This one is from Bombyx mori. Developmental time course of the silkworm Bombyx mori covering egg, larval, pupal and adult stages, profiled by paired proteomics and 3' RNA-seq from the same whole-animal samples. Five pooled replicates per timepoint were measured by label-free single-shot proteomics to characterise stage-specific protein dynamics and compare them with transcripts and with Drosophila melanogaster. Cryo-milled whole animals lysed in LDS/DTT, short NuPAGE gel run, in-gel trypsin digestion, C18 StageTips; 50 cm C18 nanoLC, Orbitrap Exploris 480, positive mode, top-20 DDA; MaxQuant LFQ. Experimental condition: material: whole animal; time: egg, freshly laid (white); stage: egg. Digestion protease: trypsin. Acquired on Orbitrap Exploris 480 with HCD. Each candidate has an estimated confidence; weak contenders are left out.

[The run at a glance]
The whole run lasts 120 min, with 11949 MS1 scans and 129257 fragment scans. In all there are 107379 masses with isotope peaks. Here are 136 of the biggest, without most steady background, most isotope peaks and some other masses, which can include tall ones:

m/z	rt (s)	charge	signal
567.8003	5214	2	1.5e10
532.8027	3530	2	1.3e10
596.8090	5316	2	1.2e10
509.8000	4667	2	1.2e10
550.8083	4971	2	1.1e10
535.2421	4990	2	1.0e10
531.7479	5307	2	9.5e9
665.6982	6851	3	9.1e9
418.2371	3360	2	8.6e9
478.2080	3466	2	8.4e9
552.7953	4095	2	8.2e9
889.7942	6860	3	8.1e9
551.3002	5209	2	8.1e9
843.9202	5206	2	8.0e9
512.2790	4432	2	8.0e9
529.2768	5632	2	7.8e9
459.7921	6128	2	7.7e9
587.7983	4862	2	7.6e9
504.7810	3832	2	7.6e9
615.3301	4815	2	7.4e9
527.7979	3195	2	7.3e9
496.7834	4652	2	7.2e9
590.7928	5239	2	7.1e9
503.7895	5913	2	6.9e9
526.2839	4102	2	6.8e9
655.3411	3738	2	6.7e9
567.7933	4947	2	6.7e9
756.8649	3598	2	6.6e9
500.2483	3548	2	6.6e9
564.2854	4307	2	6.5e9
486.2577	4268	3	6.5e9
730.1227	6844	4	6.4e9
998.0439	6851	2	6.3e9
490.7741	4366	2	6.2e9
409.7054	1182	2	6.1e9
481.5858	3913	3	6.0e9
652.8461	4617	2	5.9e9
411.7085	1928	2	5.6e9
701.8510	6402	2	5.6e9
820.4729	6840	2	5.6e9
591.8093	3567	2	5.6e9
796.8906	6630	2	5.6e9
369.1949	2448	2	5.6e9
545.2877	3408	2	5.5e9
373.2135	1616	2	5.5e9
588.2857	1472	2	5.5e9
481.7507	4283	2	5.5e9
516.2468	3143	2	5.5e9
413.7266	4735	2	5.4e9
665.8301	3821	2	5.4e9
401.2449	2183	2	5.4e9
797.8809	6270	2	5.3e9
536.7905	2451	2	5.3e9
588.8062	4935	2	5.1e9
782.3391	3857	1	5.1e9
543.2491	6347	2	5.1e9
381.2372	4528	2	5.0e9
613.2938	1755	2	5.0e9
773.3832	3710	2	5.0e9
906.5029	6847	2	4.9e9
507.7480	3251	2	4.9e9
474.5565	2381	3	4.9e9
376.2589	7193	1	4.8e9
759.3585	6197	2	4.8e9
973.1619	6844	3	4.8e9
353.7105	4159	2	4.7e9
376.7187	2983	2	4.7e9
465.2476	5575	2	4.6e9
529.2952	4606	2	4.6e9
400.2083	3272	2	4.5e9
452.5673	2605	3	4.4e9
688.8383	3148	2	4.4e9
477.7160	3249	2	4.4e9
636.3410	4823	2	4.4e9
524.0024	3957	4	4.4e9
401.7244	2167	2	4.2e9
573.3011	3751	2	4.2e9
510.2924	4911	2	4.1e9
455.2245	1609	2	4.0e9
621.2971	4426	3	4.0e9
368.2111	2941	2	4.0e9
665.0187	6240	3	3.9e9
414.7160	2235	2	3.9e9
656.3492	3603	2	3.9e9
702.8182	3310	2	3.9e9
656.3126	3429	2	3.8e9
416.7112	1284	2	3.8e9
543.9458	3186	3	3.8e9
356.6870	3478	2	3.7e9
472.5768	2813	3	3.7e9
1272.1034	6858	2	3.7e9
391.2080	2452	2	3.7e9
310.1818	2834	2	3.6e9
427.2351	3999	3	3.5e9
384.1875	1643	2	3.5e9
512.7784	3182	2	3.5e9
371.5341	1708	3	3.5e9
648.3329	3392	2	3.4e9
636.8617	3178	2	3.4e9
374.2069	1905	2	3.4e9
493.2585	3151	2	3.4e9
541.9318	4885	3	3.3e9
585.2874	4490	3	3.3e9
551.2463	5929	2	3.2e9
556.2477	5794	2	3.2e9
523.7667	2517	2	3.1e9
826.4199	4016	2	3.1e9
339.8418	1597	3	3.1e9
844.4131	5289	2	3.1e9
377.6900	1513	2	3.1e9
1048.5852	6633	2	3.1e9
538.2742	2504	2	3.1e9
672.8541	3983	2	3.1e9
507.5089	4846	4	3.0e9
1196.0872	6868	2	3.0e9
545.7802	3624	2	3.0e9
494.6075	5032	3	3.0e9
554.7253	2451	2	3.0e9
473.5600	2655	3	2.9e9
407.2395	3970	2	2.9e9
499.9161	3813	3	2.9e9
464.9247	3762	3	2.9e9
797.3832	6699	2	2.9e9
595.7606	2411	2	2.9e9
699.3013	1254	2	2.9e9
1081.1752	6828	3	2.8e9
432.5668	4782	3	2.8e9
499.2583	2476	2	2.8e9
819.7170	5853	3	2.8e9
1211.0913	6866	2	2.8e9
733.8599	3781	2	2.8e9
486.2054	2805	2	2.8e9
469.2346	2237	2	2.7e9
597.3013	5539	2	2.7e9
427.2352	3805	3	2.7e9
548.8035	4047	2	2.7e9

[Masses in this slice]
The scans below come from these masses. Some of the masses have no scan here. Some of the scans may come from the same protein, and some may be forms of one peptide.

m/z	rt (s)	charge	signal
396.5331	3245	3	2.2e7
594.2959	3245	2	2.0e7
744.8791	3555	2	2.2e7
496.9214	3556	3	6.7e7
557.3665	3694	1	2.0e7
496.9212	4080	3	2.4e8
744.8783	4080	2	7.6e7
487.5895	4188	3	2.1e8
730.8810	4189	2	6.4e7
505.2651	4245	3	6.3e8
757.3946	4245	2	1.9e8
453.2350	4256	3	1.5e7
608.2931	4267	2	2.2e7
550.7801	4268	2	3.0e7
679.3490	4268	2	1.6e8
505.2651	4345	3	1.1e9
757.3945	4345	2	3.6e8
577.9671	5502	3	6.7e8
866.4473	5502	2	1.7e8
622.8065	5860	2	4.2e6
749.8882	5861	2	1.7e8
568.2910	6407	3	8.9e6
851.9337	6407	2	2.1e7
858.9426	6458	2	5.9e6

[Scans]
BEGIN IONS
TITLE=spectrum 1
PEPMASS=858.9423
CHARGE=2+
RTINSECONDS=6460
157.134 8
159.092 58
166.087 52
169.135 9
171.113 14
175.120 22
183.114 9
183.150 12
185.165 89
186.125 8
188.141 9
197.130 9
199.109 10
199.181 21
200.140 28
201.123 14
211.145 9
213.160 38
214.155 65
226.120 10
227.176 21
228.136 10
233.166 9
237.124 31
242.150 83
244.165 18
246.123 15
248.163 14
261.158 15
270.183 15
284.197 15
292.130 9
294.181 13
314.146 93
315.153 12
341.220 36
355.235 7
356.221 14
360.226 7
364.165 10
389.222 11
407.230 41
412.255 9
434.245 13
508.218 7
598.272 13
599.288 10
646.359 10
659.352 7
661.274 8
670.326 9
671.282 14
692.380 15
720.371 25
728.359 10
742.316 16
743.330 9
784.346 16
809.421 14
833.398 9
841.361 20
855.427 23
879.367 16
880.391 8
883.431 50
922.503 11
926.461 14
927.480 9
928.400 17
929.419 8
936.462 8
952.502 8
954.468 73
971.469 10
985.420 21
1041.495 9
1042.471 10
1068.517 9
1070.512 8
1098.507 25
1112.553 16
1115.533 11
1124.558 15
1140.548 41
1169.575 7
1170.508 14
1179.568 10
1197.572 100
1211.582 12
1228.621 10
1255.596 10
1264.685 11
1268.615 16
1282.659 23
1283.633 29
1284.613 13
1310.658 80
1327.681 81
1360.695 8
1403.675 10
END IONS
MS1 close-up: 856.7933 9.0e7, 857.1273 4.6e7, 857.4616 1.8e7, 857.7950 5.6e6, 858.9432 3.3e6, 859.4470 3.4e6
Peak assignments: imm. W = 159.092; y1 = 166.087; a2 = 185.165; b2 = 213.160; y2 = 237.124; b3 = 270.183; int(GIK[+42.0106]) = 341.220; int(IK[+42.0106]A) = 355.235; int(PEH) = 364.165; y3-H2O = 389.222; y3 = 407.230; int(GIK[+42.0106]A) = 412.255; b11 2+ = 599.288; b7 = 720.371; int(PEHYAW) = 784.346; b8 = 883.431; b9-H2O = 936.462; b9 = 954.468; a10 = 1112.553; b10 = 1140.548; a11 = 1169.575; b11-H2O = 1179.568; b11 = 1197.572; a12 = 1282.659; b12 = 1310.658
Candidate peptides:
1. VIGSPEHYAWGIK[+42.0106]AF (confidence 90%)
From: Low molecular mass lipoprotein 3 (LP3, Q00802) (or a close relative)

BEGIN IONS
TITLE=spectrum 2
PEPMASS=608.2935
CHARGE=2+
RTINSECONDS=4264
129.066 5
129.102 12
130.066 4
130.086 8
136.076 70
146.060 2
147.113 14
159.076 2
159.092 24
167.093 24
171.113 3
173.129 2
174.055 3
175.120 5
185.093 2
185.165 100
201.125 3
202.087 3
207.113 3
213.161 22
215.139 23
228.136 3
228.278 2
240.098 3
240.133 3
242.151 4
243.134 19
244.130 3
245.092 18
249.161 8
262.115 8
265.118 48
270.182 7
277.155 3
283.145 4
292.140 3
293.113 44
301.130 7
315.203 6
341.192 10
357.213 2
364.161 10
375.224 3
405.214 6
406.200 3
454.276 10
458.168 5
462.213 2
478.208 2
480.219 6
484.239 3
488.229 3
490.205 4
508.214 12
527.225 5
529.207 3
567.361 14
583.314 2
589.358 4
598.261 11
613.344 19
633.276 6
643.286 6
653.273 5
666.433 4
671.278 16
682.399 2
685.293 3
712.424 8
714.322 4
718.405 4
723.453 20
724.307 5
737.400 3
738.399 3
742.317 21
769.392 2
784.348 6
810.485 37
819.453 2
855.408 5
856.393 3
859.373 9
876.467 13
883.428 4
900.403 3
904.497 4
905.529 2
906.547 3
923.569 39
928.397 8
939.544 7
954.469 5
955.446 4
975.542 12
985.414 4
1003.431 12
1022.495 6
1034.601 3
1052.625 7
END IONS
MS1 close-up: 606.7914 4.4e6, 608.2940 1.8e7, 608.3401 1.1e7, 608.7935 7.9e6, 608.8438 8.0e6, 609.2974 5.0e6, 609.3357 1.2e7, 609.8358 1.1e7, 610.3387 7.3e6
Relative to scan 1, this peptide measures about 501.30 Da lighter. The peaks in common include scan 1's b2, b3, b8 and b9.
Peak assignments: imm. Y = 136.076; imm. W = 159.092; a2 = 185.165; b2 = 213.161; y2 = 262.115; b3 = 270.182; b4 = 357.213; int(PEH) = 364.161; y4-H2O = 478.208; int(PEHY) = 527.225; b6 = 583.314; int(PEHYA) = 598.261; y5 = 633.276; y7 = 859.373; b8 = 883.428; y8-H2O = 928.397; b9 = 954.469; y9-H2O = 985.414; y9 = 1003.431
Candidate peptides:
1. VIGSPEHYAWG (confidence 50%)
From: Low molecular mass lipoprotein 3 (LP3, Q00802) (or a close relative), if the peptide is right

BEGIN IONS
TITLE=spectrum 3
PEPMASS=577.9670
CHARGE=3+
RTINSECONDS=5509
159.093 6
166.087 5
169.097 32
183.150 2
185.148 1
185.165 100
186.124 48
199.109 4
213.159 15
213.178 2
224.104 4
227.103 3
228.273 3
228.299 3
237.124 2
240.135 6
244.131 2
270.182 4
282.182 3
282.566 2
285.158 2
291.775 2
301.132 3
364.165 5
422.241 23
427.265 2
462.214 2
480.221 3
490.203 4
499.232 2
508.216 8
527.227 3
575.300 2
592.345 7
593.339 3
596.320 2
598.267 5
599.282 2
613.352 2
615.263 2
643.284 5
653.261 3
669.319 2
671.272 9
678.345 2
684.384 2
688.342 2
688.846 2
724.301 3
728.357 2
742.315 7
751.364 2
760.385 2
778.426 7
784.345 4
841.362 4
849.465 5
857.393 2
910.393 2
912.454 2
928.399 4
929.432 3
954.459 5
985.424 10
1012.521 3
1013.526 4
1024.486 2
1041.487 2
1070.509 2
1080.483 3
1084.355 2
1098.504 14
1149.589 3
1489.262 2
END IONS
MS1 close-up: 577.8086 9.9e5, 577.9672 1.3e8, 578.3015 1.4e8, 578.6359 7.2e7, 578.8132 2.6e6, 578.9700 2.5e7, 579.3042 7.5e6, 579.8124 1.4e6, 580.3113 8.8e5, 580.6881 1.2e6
Relative to scan 1, the neutral mass is about 15.01 Da heavier. Recurring here: scan 1's b2, b3, b9, b11 2+, y1 and y2. Moved by the same mass: that scan's y3 to 422.241.
Peak assignments: imm. W = 159.093; y1 = 166.087; a2 = 185.165; int(PE-CO) = 199.109; b2 = 213.159; int(PE) = 227.103; y2 = 237.124; b3 = 270.182; int(HY) = 301.132; int(PEH) = 364.165; y3 = 422.241; int(GIK[+57.0215]A) = 427.265; int(PEHY) = 527.227; y9 2+ = 575.300; y5 = 592.345; int(PEHYA) = 598.267; b11 2+ = 599.282; y11 2+ = 688.342; y11 2+ isotope = 688.846; y13-H2O 2+ = 751.364; y13 2+ = 760.385; y6 = 778.426; int(PEHYAW) = 784.345; y7 = 849.465; b9 = 954.459; y8 = 1012.521; y8 isotope = 1013.526; y9 = 1149.589
Candidate peptides:
1. VIGSPEHYAWGIK[+57.0215]AF (confidence 90%)
From: Low molecular mass lipoprotein 3 (LP3, Q00802) (or a close relative)

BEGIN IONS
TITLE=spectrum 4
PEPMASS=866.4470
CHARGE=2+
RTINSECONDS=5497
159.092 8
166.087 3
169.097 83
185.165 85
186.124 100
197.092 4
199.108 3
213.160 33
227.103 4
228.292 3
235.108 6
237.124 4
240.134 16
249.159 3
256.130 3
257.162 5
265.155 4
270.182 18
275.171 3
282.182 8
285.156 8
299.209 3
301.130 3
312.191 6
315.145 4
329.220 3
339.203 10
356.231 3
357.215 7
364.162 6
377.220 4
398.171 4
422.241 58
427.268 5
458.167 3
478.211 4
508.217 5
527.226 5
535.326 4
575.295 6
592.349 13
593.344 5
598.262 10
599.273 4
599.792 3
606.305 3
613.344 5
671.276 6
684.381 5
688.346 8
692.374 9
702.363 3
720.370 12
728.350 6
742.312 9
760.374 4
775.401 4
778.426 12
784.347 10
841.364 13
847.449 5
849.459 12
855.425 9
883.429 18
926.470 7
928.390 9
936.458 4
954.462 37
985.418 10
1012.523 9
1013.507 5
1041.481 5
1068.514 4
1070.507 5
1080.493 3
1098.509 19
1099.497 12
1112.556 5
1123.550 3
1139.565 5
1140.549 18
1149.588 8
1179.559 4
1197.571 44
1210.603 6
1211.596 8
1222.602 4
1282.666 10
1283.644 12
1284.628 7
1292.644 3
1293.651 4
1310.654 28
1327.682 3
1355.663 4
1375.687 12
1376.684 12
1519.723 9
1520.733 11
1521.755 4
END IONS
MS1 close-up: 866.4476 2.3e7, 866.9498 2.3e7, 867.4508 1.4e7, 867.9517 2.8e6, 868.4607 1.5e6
The same neutral mass as scan 3, at another charge and at about the same time. Recurring here: scan 3's y5, y6, y7, y8, y9, y9 2+, y11 2+ and y13 2+.
Peak assignments: imm. W = 159.092; y1 = 166.087; a2 = 185.165; int(PE-CO) = 199.108; b2 = 213.160; int(PE) = 227.103; int(YA) = 235.108; y2 = 237.124; int(K[+57.0215]A) = 257.162; b3 = 270.182; int(IK[+57.0215]) = 299.209; int(HY) = 301.130; int(AWG) = 315.145; a4 = 329.220; b4-H2O = 339.203; int(GIK[+57.0215]) = 356.231; b4 = 357.215; int(PEH) = 364.162; y3 = 422.241; int(GIK[+57.0215]A) = 427.268; int(YAWG) = 478.211; int(PEHY) = 527.226; y4 = 535.326; y9 2+ = 575.295; y5 = 592.349; int(PEHYA) = 598.262; y11 2+ = 688.346; a7 = 692.374; b7-H2O = 702.363; b7 = 720.370; y13 2+ = 760.374; b14-NH3 2+ = 775.401; y6 = 778.426; int(PEHYAW) = 784.347; y7 = 849.459; b8 = 883.429; a9 = 926.470; b9-H2O = 936.458; b9 = 954.462; y8 = 1012.523; a10 = 1112.556; b10 = 1140.549; y9 = 1149.588; b11-H2O = 1179.559; b11 = 1197.571; a12 = 1282.666; b12-H2O = 1292.644; b12-H2O isotope = 1293.651; b12 = 1310.654; y11 = 1375.687; y11 isotope = 1376.684; y13 = 1519.723; y13 isotope = 1520.733
Candidate peptides:
1. VIGSPEHYAWGIK[+57.0215]AF (confidence 90%)
From: Low molecular mass lipoprotein 3 (LP3, Q00802) (or a close relative)

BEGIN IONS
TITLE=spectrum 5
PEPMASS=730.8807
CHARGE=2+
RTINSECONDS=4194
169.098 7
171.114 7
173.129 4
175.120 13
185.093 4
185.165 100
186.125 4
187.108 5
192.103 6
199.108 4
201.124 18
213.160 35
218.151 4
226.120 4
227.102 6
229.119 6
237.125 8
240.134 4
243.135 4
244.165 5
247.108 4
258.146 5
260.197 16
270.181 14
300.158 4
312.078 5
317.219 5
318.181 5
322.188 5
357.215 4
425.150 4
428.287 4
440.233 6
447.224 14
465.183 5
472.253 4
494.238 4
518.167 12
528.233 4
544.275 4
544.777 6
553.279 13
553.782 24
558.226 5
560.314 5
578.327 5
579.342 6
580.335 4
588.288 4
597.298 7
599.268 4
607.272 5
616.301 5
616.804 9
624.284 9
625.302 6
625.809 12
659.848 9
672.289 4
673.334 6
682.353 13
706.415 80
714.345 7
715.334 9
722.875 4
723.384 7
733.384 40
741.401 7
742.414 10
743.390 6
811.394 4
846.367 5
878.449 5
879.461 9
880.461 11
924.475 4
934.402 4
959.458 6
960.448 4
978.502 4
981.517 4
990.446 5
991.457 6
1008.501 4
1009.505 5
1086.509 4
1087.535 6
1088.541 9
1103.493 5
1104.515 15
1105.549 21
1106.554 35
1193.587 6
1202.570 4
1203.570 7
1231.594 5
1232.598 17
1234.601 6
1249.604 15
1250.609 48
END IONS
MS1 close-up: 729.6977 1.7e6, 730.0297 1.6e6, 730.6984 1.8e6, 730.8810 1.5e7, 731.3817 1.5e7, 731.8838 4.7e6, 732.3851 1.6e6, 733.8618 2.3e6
Relative to scan 3, the neutral mass is about 271.13 Da lighter. Shared peaks include that scan's b2 and b3. Shifted by that mass: scan 3's y7 to 578.327 (y5 here), y8 to 741.401 (y6 here), y9 to 878.449 (y7 here).
Peak assignments: a2 = 185.165; b2 = 213.160; int(IGS-H2O) = 240.134; int(IGS) = 258.146; y2 = 260.197; b3 = 270.181; y3 = 317.219; b4 = 357.215; y5 = 578.327; y11-NH3 2+ = 616.301; y6 = 741.401; y7 = 878.449; y9-NH3 = 1087.535; y11-NH3 = 1231.594
Candidate peptides:
1. VIGSPEHYAW[+3.9949]GIK (confidence 60%)
From: Low molecular mass lipoprotein 3 (LP3, Q00802) (or a close relative), if the peptide is right

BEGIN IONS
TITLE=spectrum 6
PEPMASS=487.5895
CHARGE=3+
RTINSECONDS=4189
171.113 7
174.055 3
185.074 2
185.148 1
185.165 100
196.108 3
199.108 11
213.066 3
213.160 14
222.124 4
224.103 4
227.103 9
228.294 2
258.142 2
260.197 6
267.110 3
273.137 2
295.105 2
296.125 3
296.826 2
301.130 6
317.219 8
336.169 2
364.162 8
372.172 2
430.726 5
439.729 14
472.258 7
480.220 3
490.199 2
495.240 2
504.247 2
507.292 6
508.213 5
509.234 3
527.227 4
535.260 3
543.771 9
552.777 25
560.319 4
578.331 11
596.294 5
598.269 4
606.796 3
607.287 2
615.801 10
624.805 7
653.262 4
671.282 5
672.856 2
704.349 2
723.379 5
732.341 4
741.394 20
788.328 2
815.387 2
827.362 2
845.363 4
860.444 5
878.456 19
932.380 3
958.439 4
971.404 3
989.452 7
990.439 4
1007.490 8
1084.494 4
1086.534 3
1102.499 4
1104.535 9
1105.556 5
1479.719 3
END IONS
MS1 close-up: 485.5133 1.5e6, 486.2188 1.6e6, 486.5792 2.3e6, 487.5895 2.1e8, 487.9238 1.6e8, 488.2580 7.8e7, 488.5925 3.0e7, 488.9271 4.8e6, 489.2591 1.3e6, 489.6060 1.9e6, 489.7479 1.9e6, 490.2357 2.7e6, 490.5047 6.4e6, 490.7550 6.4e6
Relative to scan 3, the neutral mass is about 271.13 Da lighter. Recurring here: scan 3's b2. Moved by the same mass, divided by the ion's charge: scan 3's y6 to 507.292 (y4 here), y7 to 578.331 (y5 here), y8 to 741.394 (y6 here), y9 to 878.456 (y7 here), y9 2+ to 439.729 (y7 2+ here).
Peak assignments: int(IG) = 171.113; a2 = 185.165; int(PE-CO) = 199.108; b2 = 213.160; int(PE) = 227.103; y2 = 260.197; int(EH) = 267.110; int(HY-CO) = 273.137; int(HY) = 301.130; y3 = 317.219; int(PEH) = 364.162; y7 2+ = 439.729; y8-H2O 2+ = 495.240; y8 2+ = 504.247; y4 = 507.292; int(PEHY) = 527.227; y9-H2O 2+ = 543.771; y9 2+ = 552.777; y5 = 578.331; y10 2+ = 596.294; y11-H2O 2+ = 615.801; y11 2+ = 624.805; y6 = 741.394; y7 = 878.456; y8 = 1007.490; y9-H2O = 1086.534; y9 = 1104.535
Candidate peptides:
1. VIGSPEHYAW[+3.9949]GIK (confidence 90%)
From: Low molecular mass lipoprotein 3 (LP3, Q00802) (or a close relative)

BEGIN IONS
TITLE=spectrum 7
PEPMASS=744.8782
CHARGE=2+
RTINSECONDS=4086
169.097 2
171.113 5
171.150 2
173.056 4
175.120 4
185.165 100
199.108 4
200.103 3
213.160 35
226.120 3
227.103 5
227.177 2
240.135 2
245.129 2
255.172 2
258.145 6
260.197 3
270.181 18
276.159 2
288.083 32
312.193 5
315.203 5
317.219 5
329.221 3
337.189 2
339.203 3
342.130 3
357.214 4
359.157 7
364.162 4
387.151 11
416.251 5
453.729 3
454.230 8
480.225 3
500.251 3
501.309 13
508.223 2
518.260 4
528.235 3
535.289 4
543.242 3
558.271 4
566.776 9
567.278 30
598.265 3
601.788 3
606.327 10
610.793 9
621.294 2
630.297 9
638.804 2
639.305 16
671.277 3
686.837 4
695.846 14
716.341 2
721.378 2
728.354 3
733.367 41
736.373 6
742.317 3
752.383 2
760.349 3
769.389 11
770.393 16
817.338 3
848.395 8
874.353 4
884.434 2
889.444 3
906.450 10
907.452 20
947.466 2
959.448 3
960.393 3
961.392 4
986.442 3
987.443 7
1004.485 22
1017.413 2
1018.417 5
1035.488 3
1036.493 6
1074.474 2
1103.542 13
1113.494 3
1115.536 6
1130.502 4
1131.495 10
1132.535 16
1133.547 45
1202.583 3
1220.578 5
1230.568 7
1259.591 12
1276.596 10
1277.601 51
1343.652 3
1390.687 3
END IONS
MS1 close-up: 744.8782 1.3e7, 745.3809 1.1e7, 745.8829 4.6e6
Relative to scan 6, the neutral mass is about 28.00 Da heavier. Recurring here: that scan's b2, y2 and y3. Moved by the same mass, divided by the ion's charge: scan 6's y4 to 535.289, y5 to 606.327, y6 to 769.389, y7 to 906.450, y7 2+ to 453.729.
Peak assignments: a2 = 185.165; b2 = 213.160; int(IGS-H2O) = 240.135; int(IGS) = 258.145; y2 = 260.197; b3 = 270.181; y3 = 317.219; a4 = 329.221; b4-H2O = 339.203; b4 = 357.214; int(PEH) = 364.162; y7 2+ = 453.729; y4-NH3 = 518.260; y4 = 535.289; y9 2+ = 566.776; int(PEHYA) = 598.265; y5 = 606.327; y11 2+ = 638.804; y12-NH3 2+ = 686.837; p-NH3 2+ = 736.373; y6 = 769.389; y7 = 906.450; y8 = 1035.488; y9 = 1132.535; y11 = 1276.596
Candidate peptides:
1. VIGSPEHYAW[+31.9898]GIK (confidence 90%)
From: Low molecular mass lipoprotein 3 (LP3, Q00802) (or a close relative)

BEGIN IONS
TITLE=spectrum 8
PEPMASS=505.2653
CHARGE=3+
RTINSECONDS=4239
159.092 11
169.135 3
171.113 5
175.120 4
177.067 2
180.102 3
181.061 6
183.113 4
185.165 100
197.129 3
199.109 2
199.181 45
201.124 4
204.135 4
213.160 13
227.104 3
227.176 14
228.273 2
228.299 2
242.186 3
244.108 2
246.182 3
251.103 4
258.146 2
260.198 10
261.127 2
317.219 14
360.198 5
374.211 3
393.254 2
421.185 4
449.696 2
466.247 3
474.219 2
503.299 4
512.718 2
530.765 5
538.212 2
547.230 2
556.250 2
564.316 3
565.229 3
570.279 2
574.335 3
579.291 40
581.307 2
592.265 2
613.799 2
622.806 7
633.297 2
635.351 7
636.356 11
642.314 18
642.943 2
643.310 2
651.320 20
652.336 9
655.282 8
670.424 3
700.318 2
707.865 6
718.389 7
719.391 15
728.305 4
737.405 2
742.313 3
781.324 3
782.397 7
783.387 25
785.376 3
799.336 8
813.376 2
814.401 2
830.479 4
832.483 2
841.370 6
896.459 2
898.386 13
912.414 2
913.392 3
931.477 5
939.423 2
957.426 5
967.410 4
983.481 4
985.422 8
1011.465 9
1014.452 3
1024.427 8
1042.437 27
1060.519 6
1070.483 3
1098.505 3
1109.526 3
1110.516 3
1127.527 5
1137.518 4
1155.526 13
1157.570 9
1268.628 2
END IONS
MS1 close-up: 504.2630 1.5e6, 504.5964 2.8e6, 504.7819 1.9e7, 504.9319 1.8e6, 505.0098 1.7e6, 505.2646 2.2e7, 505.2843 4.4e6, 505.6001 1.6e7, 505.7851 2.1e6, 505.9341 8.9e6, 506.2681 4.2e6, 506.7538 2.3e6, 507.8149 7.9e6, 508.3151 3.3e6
Against scan 7, the neutral mass is about 25.03 Da heavier. Recurring here: that scan's b2, y2 and y3. Shifted by that mass, divided by the ion's charge: scan 7's y7 to 931.477, y7 2+ to 466.247, y8 to 1060.519, y9 to 1157.570, y9 2+ to 579.291.
Peak assignments: imm. W = 159.092; int(IG) = 171.113; a2 = 185.165; int(PE-CO) = 199.109; b2 = 213.160; int(PE) = 227.104; a3 = 242.186; int(WG) = 244.108; int(IGS) = 258.146; y2 = 260.198; y3 = 317.219; int(PEH[+57.0215]) = 421.185; y7 2+ = 466.247; y4 = 503.299; y8 2+ = 530.765; y9-H2O 2+ = 570.279; y5 = 574.335; y9 2+ = 579.291; y10-H2O 2+ = 613.799; y10 2+ = 622.806; y11-H2O 2+ = 642.314; y11 2+ = 651.320; int(PEH[+57.0215]YA) = 655.282; y12 2+ = 707.865; y6 = 737.405; y7 = 931.477; y8 = 1060.519; y9 = 1157.570
Candidate peptides:
1. VIGSPEH[+57.0215]YAWGIK (confidence 90%)
From: Low molecular mass lipoprotein 3 (LP3, Q00802) (or a close relative)

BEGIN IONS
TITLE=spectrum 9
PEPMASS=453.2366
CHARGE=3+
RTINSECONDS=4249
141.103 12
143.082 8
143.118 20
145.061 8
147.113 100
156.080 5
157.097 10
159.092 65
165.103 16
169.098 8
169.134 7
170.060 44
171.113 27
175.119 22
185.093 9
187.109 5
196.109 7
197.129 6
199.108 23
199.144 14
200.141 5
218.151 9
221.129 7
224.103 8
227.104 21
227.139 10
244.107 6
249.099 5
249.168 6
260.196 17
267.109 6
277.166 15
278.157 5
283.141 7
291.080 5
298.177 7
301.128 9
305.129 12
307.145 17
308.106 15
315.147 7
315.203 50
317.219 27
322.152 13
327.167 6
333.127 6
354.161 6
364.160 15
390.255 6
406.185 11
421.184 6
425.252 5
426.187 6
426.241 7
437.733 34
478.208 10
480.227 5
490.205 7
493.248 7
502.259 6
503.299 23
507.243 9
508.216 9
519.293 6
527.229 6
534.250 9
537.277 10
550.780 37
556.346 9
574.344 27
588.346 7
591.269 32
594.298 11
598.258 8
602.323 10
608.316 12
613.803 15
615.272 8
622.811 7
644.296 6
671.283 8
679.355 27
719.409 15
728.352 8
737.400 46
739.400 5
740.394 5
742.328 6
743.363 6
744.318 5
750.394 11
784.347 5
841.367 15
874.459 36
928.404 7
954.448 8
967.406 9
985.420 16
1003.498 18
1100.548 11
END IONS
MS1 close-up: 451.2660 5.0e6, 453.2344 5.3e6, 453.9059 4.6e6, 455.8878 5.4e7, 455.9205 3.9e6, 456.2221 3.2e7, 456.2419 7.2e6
Relative to scan 8, this peptide measures about 156.09 Da lighter. Recurring here: that scan's y2, y3, y4 and y6.
Peak assignments: a2 = 143.118; y1 = 147.113; imm. W = 159.092; b2 = 171.113; y2 = 260.196; int(AWG) = 315.147; y3 = 317.219; int(PEH) = 364.160; y7 2+ = 437.733; int(YAWG) = 478.208; y8-H2O 2+ = 493.248; y8 2+ = 502.259; y4 = 503.299; int(PEHY) = 527.229; y9 2+ = 550.780; y10 2+ = 594.298; y11-H2O 2+ = 613.803; y11 2+ = 622.811; y6 = 737.400; int(PEHYAW) = 784.347; y7 = 874.459; y8 = 1003.498; y9 = 1100.548
Candidate peptides:
1. IGSPEHYAWGIK (confidence 99%)
From: Low molecular mass lipoprotein 3 (LP3, Q00802) (or a close relative)

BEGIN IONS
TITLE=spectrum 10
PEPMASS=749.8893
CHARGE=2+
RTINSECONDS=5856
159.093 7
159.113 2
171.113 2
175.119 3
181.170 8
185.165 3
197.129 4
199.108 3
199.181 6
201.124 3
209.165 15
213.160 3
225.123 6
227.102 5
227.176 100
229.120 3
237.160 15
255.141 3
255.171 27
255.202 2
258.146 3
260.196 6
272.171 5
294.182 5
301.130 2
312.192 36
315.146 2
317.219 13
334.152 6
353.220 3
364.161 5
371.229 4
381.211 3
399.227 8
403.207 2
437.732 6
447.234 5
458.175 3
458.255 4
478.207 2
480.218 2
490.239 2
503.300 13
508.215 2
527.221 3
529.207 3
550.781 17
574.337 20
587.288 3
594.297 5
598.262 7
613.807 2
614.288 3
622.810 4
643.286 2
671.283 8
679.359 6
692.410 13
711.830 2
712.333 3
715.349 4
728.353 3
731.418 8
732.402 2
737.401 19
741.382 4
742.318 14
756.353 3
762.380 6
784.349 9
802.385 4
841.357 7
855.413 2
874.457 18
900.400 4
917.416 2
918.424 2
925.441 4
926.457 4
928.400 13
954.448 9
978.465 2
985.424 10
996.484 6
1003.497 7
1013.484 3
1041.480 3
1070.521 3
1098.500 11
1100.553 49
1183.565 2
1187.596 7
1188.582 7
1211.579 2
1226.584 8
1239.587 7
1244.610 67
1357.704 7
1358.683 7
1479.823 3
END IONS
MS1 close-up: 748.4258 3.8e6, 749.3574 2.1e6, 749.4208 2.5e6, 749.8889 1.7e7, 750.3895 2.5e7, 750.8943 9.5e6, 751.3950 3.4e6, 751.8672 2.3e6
Compared with scan 8, this peptide measures about 15.01 Da lighter. Shared peaks include scan 8's y2, y3, y4, y5 and y6.
Peak assignments: imm. W = 159.093; int(IG) = 171.113; int(PE-CO) = 199.108; int(PE) = 227.102; a2 = 227.176; b2-H2O = 237.160; b2 = 255.171; int(IGS) = 258.146; y2 = 260.196; b3-H2O = 294.182; int(HY) = 301.130; b3 = 312.192; int(AWG) = 315.146; y3 = 317.219; int(PEH) = 364.161; a4 = 371.229; b4-H2O = 381.211; b4 = 399.227; y7 2+ = 437.732; int(YAWG) = 478.207; y4 = 503.300; y9 2+ = 550.781; y5 = 574.337; y10 2+ = 594.297; int(PEHYA) = 598.262; y11-H2O 2+ = 613.807; y11-NH3 2+ = 614.288; y11 2+ = 622.810; y12 2+ = 679.359; y6 = 737.401; p-NH3 2+ = 741.382; b7 = 762.380; int(PEHYAW) = 784.349; y7 = 874.457; b8 = 925.441; b9-H2O = 978.465; b9 = 996.484; y8 = 1003.497; y9 = 1100.553; y10 = 1187.596; y11-H2O = 1226.584; b11 = 1239.587; y11 = 1244.610; y12 = 1357.704
Candidate peptides:
1. [+42.0106]-VIGSPEHYAWGIK (confidence 80%)
From: Low molecular mass lipoprotein 3 (LP3, Q00802) (or a close relative), if the peptide is right

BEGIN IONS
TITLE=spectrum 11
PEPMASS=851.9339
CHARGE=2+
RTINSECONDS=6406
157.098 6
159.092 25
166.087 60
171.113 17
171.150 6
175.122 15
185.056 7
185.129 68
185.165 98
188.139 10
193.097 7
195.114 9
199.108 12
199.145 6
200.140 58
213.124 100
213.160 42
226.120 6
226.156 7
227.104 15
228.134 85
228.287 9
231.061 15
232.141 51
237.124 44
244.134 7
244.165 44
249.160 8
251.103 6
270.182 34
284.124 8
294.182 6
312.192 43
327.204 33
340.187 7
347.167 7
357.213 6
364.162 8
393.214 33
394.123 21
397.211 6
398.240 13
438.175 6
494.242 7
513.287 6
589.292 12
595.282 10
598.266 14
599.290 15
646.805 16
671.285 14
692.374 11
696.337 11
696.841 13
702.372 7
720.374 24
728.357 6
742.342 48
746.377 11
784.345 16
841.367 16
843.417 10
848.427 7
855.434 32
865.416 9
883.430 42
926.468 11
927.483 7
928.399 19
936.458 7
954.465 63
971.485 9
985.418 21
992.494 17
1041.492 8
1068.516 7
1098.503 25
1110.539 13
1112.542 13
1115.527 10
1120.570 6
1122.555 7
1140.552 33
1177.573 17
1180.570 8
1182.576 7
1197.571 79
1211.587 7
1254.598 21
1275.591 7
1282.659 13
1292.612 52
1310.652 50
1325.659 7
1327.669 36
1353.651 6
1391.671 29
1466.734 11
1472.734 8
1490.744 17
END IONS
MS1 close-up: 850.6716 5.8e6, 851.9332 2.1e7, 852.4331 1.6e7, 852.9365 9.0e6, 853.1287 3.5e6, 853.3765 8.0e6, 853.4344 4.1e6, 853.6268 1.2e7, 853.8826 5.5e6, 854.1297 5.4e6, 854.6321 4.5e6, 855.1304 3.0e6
Against scan 3, the neutral mass is about 29.03 Da lighter. Shared peaks include that scan's b2, b3, b9, b11 2+, y1 and y2. Shifted by that mass: scan 3's y3 to 393.214, y9 to 1120.570.
Peak assignments: imm. W = 159.092; y1 = 166.087; a2 = 185.165; b2 = 213.160; y2 = 237.124; b3 = 270.182; int(GIK[+27.9949]) = 327.204; b4 = 357.213; int(PEH) = 364.162; y3 = 393.214; int(GIK[+27.9949]A) = 398.240; int(WGIK[+27.9949]) = 513.287; int(PEHYA) = 598.266; b11 2+ = 599.290; a7 = 692.374; b7 = 720.374; int(PEHYAW) = 784.345; p-NH3 2+ = 843.417; a8 = 855.434; b8-H2O = 865.416; b8 = 883.430; b9-H2O = 936.458; b9 = 954.465; y9 = 1120.570; b10 = 1140.552; b11 = 1197.571; a12 = 1282.659; b12 = 1310.652; b13 = 1466.734
Candidate peptides:
1. VIGSPEHYAWGIK[+27.9949]AF (confidence 90%)
From: Low molecular mass lipoprotein 3 (LP3, Q00802) (or a close relative)

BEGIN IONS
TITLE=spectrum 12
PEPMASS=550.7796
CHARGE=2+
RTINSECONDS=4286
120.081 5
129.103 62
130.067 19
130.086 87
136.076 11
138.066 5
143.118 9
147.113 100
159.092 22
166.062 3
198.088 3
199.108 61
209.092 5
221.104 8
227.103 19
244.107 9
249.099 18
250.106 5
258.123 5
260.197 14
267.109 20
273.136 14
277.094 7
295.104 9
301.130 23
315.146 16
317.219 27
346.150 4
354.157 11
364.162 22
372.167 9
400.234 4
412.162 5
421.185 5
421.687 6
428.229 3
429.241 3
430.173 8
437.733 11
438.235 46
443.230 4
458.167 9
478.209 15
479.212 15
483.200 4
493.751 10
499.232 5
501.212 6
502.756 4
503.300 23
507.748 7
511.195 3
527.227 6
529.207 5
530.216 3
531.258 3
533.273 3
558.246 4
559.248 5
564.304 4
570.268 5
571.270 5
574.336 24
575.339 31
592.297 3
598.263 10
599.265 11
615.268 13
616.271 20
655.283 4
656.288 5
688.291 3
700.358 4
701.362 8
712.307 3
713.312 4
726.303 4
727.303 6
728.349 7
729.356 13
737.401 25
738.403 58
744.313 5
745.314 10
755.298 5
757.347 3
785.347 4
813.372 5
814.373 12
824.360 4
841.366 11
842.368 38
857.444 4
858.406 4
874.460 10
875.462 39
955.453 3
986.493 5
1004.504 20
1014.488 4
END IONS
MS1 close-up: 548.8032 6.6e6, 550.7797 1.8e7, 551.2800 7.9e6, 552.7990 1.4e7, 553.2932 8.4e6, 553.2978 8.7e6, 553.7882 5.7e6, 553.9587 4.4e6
Relative to scan 9, this peptide measures about 257.14 Da lighter. Shared peaks include scan 9's y1, y2, y3, y4, y6, y7 and y7 2+.
Peak assignments: y1-H2O = 129.103; y1-NH3 = 130.086; imm. Y = 136.076; y1 = 147.113; imm. W = 159.092; a2 = 199.108; b2-H2O = 209.092; b2 = 227.103; y2 = 260.197; int(AWG) = 315.146; y3 = 317.219; b3-H2O = 346.150; b3 = 364.162; int(HYA) = 372.167; int(EHY-H2O) = 412.162; b7 2+ = 421.185; int(AWGI) = 428.229; int(EHY) = 430.173; y7 2+ = 437.733; int(YAWG) = 478.209; a4 = 499.232; int(EHYA) = 501.212; y4 = 503.300; b4 = 527.227; int(HYAW) = 558.246; a5 = 570.268; y5 = 574.336; b5 = 598.263; y6 = 737.401; a7 = 813.372; b7 = 841.366; y7 = 874.460
Candidate peptides:
1. PEHYAWGIK (confidence 99%)
From: Low molecular mass lipoprotein 3 (LP3, Q00802) (or a close relative)

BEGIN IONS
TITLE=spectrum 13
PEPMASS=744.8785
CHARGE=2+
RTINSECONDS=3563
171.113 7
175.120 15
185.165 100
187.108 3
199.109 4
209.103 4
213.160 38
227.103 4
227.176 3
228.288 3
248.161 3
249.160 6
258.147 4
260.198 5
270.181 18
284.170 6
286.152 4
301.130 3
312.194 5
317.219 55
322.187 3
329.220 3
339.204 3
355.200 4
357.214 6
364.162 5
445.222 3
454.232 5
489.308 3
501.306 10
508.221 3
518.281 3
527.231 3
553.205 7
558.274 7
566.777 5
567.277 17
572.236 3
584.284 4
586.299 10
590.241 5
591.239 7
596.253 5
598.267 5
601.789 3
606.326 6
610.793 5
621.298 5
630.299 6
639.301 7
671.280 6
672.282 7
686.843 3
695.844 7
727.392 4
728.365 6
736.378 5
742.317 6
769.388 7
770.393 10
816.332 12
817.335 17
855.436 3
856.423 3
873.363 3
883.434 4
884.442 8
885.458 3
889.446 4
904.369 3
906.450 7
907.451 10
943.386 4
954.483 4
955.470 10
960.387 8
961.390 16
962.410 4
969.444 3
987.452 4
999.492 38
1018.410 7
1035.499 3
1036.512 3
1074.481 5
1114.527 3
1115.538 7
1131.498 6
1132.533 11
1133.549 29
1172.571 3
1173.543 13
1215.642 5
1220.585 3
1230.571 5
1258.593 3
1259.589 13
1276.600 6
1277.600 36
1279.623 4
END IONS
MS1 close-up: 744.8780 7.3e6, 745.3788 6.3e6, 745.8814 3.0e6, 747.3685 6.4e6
The same precursor as scan 7, but 9 min earlier. Shared peaks include scan 7's y3, y5, y6, y7, y8, y9, y9 2+ and y11.
Peak assignments: a2 = 185.165; b2 = 213.160; int(IGS) = 258.147; y2 = 260.198; b3 = 270.181; y3 = 317.219; a4 = 329.220; b4-H2O = 339.204; int(IGSP) = 355.200; b4 = 357.214; int(PEH) = 364.162; y7-NH3 2+ = 445.222; y9 2+ = 566.777; int(HYAW[+31.9898]) = 590.241; int(PEHYA) = 598.267; y5 = 606.326; y11-NH3 2+ = 630.299; y12-NH3 2+ = 686.843; p-NH3 2+ = 736.378; y6 = 769.388; int(PEHYAW[+31.9898]) = 816.332; a8 = 855.436; b8 = 883.434; y7 = 906.450; b9 = 954.483; y8 = 1035.499; y9-H2O = 1114.527; y9 = 1132.533; y11-H2O = 1258.593; y11-NH3 = 1259.589; y11 = 1276.600
Candidate peptides:
1. VIGSPEHYAW[+31.9898]GIK (confidence 90%)
From: Low molecular mass lipoprotein 3 (LP3, Q00802) (or a close relative)

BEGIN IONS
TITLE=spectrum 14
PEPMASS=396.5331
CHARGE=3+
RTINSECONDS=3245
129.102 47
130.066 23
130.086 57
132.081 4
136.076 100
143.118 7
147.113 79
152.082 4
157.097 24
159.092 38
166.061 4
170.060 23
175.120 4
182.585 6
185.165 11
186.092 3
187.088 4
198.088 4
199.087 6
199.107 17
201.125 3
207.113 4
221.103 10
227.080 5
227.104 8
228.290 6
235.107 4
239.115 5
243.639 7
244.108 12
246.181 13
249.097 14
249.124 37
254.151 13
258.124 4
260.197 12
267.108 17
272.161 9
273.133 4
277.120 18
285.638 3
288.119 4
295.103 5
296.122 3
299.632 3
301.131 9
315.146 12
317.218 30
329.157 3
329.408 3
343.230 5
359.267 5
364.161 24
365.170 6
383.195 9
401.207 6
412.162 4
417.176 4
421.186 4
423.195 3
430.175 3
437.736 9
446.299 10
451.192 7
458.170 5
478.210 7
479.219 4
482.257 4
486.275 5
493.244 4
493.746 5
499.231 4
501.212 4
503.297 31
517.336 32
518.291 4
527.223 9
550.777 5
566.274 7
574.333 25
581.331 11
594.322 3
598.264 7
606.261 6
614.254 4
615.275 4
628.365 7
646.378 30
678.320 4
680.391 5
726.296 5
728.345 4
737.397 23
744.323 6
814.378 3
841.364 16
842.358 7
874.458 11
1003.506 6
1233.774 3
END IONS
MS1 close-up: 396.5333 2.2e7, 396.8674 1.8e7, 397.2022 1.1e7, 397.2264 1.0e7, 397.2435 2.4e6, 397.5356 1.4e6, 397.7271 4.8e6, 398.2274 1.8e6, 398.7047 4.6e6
Against scan 12, the neutral mass is about 87.03 Da heavier. Shared peaks include scan 12's y1, y2, y3, y4, y5, y6, y7 and y7 2+. Shifted by that mass: that scan's b3 to 451.192 (b4 here), b4 to 614.254 (b5 here).
Peak assignments: y1-H2O = 129.102; y1-NH3 = 130.086; imm. Y = 136.076; y1 = 147.113; a2 = 157.097; imm. W = 159.092; int(PE-CO) = 199.107; int(YA-CO) = 207.113; int(PE) = 227.104; int(YA) = 235.107; int(EH-CO) = 239.115; y4-NH3 2+ = 243.639; int(WG) = 244.108; int(EH-H2O) = 249.097; int(AW) = 258.124; y2 = 260.197; int(EH) = 267.108; int(HY-CO) = 273.133; b3-H2O = 296.122; int(HY) = 301.131; int(AWG) = 315.146; y3 = 317.218; int(PEH) = 364.161; int(EHY-H2O) = 412.162; int(YAW) = 421.186; a4 = 423.195; int(EHY) = 430.175; y7 2+ = 437.736; b4 = 451.192; int(YAWG) = 478.210; y4-NH3 = 486.275; y8-H2O 2+ = 493.244; y8-NH3 2+ = 493.746; int(EHYA) = 501.212; y4 = 503.297; int(PEHY) = 527.223; y9 2+ = 550.777; y5 = 574.333; int(PEHYA) = 598.264; b5 = 614.254; y6 = 737.397; y7 = 874.458; y8 = 1003.506
Candidate peptides:
1. SPEHYAWGIK (confidence 99%)
From: Low molecular mass lipoprotein 3 (LP3, Q00802) (or a close relative)

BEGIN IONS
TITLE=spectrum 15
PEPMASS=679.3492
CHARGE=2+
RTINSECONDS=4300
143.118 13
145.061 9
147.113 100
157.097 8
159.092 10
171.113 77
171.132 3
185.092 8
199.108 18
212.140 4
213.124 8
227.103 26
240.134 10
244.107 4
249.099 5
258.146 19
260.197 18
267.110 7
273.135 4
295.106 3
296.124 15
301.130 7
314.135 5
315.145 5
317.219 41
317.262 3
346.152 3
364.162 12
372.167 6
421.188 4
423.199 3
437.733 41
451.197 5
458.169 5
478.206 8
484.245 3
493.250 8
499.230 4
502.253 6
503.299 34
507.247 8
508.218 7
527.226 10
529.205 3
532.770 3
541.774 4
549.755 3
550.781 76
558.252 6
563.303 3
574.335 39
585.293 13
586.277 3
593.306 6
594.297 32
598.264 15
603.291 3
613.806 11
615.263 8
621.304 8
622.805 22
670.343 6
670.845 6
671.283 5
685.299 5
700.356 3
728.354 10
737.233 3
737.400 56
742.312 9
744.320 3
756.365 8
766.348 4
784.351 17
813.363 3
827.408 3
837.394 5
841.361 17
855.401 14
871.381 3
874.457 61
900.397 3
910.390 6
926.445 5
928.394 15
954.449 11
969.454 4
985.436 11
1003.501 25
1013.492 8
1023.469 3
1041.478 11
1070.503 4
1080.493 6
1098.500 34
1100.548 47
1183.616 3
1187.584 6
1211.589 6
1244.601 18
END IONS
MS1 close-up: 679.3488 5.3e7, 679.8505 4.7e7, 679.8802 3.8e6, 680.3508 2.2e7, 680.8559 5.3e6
Same neutral mass as scan 9, in a different charge state. Recurring here: that scan's y7, y7 2+, y8, y8 2+, y9, y9 2+, y10 2+ and y11 2+.
Peak assignments: a2 = 143.118; int(GS) = 145.061; y1 = 147.113; int(SP-CO) = 157.097; imm. W = 159.092; b2 = 171.113; int(SP) = 185.092; int(PE-CO) = 199.108; int(PE) = 227.103; b3-H2O = 240.134; int(WG) = 244.107; int(EH-H2O) = 249.099; b3 = 258.146; y2 = 260.197; int(EH) = 267.110; int(HY-CO) = 273.135; int(SPE-H2O) = 296.124; int(HY) = 301.130; int(SPE) = 314.135; int(AWG) = 315.145; y3 = 317.219; int(PEH-H2O) = 346.152; int(PEH) = 364.162; int(HYA) = 372.167; int(YAW) = 421.188; y7 2+ = 437.733; int(SPEH) = 451.197; int(YAWG) = 478.206; b5 = 484.245; y8-H2O 2+ = 493.250; y8 2+ = 502.253; y4 = 503.299; int(PEHY) = 527.226; y9-H2O 2+ = 541.774; b10 2+ = 549.755; y9 2+ = 550.781; y5 = 574.335; y10-H2O 2+ = 585.293; a6 = 593.306; y10 2+ = 594.297; int(PEHYA) = 598.264; b6-H2O = 603.291; y11-H2O 2+ = 613.806; b6 = 621.304; y11 2+ = 622.805; p-H2O 2+ = 670.343; p-H2O 2+ isotope = 670.845; y6 = 737.400; b7-H2O = 766.348; a8 = 827.408; b8-H2O = 837.394; b8 = 855.401; y7 = 874.457; y8 = 1003.501; a9 = 1013.492; b9-H2O = 1023.469; b9 = 1041.478; a10 = 1070.503; b10-H2O = 1080.493; b10 = 1098.500; y9 = 1100.548; y10 = 1187.584; b11 = 1211.589; y11 = 1244.601
Candidate peptides:
1. IGSPEHYAWGIK (confidence 99%)
From: Low molecular mass lipoprotein 3 (LP3, Q00802) (or a close relative)

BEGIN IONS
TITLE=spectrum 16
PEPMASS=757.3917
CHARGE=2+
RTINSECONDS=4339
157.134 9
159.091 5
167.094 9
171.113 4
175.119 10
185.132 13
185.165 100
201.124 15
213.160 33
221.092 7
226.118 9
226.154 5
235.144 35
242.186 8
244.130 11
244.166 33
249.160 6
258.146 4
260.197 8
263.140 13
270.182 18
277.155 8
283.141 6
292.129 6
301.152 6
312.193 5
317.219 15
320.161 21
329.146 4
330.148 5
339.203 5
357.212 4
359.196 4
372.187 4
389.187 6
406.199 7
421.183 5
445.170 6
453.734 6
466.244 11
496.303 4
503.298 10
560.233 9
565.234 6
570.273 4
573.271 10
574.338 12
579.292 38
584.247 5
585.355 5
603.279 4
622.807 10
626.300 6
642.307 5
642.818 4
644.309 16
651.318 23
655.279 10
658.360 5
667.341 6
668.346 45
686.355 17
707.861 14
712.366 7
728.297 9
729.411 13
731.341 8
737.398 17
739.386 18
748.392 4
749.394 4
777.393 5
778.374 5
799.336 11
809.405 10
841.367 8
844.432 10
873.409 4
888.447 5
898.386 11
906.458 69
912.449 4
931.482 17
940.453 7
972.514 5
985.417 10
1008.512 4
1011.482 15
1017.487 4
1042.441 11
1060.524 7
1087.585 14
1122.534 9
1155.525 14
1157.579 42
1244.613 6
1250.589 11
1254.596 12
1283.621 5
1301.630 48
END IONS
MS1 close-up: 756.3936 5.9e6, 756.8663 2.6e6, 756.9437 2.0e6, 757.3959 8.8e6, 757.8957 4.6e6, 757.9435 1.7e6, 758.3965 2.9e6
The same neutral mass as scan 8, in a different charge state, but 2 min later. Shared peaks include scan 8's y7, y7 2+, y8, y9, y9 2+, y10 2+, y11 2+ and y12 2+.
Peak assignments: imm. W = 159.091; int(IG) = 171.113; a2 = 185.165; b2 = 213.160; a3 = 242.186; int(IGS) = 258.146; y2 = 260.197; b3 = 270.182; y3 = 317.219; b4-H2O = 339.203; b4 = 357.212; int(PEH[+57.0215]) = 421.183; y7 2+ = 466.244; y4 = 503.298; y5 = 574.338; y9 2+ = 579.292; int(PEH[+57.0215]Y) = 584.247; y10 2+ = 622.807; y11-H2O 2+ = 642.307; y11 2+ = 651.318; y12 2+ = 707.861; y6 = 737.398; p-H2O 2+ = 748.392; a7 = 749.394; b7 = 777.393; int(PEH[+57.0215]YAW) = 841.367; y7 = 931.482; b8 = 940.453; b9 = 1011.482; y8 = 1060.524; y9 = 1157.579; y10 = 1244.613; b11 = 1254.596; y11-H2O = 1283.621; y11 = 1301.630
Candidate peptides:
1. VIGSPEH[+57.0215]YAWGIK (confidence 90%)
From: Low molecular mass lipoprotein 3 (LP3, Q00802) (or a close relative)

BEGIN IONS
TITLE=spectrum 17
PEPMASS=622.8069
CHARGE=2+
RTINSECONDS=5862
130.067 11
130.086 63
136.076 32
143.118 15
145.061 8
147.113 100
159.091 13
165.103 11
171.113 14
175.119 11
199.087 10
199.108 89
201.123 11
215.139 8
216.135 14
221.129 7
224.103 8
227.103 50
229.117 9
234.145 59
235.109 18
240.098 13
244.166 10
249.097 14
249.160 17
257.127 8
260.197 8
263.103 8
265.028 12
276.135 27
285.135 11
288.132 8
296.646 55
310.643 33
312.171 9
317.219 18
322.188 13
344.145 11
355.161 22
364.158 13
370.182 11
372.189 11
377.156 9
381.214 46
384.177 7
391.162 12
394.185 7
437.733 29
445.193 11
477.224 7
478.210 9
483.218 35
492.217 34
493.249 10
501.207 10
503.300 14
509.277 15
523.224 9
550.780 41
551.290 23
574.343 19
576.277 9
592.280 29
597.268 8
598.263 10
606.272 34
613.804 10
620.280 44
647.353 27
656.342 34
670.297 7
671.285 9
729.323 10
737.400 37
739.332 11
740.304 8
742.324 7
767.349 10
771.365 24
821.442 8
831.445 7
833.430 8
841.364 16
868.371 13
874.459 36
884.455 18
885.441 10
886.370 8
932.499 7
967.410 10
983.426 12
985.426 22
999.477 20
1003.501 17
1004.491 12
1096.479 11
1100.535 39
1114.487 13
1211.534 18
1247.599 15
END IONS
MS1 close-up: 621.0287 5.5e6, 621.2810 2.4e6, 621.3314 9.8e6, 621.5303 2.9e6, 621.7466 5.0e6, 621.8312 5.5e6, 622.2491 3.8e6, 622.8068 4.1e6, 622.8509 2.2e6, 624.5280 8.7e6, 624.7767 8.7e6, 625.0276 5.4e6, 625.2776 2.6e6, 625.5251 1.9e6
Against scan 14, the neutral mass is about 57.02 Da heavier. Shared peaks include scan 14's y2, y3, y4, y6, y7, y7 2+, y8 and y9 2+. Shifted by that mass: scan 14's b5 to 671.285 (b6 here).
Peak assignments: y1-NH3 = 130.086; imm. Y = 136.076; b2 = 145.061; y1 = 147.113; imm. W = 159.091; b3-H2O = 224.103; y2 = 260.197; y3 = 317.219; y7 2+ = 437.733; int(YAWG) = 478.210; y8-H2O 2+ = 493.249; int(EHYA) = 501.207; y4 = 503.300; y9 2+ = 550.780; int(PEHYA) = 598.263; p-H2O 2+ = 613.804; b6 = 671.285; y6 = 737.400; b7 = 742.324; y7 = 874.459; b9-H2O = 967.410; b9 = 985.426; y8 = 1003.501
Candidate peptides:
1. GSPEHYAWGIK (confidence 99%)
From: Low molecular mass lipoprotein 3 (LP3, Q00802) (or a close relative)

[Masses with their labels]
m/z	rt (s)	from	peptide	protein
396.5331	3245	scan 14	SPEHYAWGIK	LP3 (or a close relative)
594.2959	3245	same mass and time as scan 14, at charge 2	SPEHYAWGIK	LP3 (or a close relative)
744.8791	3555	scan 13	VIGSPEHYAW[+31.9898]GIK	LP3 (or a close relative)
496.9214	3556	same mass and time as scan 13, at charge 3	VIGSPEHYAW[+31.9898]GIK	LP3 (or a close relative)
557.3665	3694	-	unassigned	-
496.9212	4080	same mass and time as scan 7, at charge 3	VIGSPEHYAW[+31.9898]GIK	LP3 (or a close relative)
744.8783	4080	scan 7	VIGSPEHYAW[+31.9898]GIK	LP3 (or a close relative)
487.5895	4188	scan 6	VIGSPEHYAW[+3.9949]GIK	LP3 (or a close relative)
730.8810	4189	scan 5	VIGSPEHYAW[+3.9949]GIK (uncertain)	LP3 (or a close relative), if the peptide is right
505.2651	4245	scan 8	VIGSPEH[+57.0215]YAWGIK	LP3 (or a close relative)
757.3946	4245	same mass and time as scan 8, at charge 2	VIGSPEH[+57.0215]YAWGIK	LP3 (or a close relative)
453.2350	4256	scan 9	IGSPEHYAWGIK	LP3 (or a close relative)
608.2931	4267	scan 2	VIGSPEHYAWG (uncertain)	LP3 (or a close relative), if the peptide is right
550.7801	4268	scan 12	PEHYAWGIK	LP3 (or a close relative)
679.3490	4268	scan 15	IGSPEHYAWGIK	LP3 (or a close relative)
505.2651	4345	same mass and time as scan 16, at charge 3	VIGSPEH[+57.0215]YAWGIK	LP3 (or a close relative)
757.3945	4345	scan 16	VIGSPEH[+57.0215]YAWGIK	LP3 (or a close relative)
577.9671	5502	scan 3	VIGSPEHYAWGIK[+57.0215]AF	LP3 (or a close relative)
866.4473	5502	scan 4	VIGSPEHYAWGIK[+57.0215]AF	LP3 (or a close relative)
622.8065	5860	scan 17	GSPEHYAWGIK	LP3 (or a close relative)
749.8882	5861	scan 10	[+42.0106]-VIGSPEHYAWGIK (uncertain)	LP3 (or a close relative), if the peptide is right
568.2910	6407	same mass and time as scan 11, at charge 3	VIGSPEHYAWGIK[+27.9949]AF	LP3 (or a close relative)
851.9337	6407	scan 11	VIGSPEHYAWGIK[+27.9949]AF	LP3 (or a close relative)
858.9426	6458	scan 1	VIGSPEHYAWGIK[+42.0106]AF	LP3 (or a close relative)

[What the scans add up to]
- Scans 1, 3, 4, 6, 7, 8, 9, 11, 12, 13, 14, 15, 16 and 17: 6 peptides of Low molecular mass lipoprotein 3 (LP3, Q00802). These scans cover residues 242-256 of its 256 residues. Each could also come from a close relative. Scans 2, 5 and 10 may belong here too.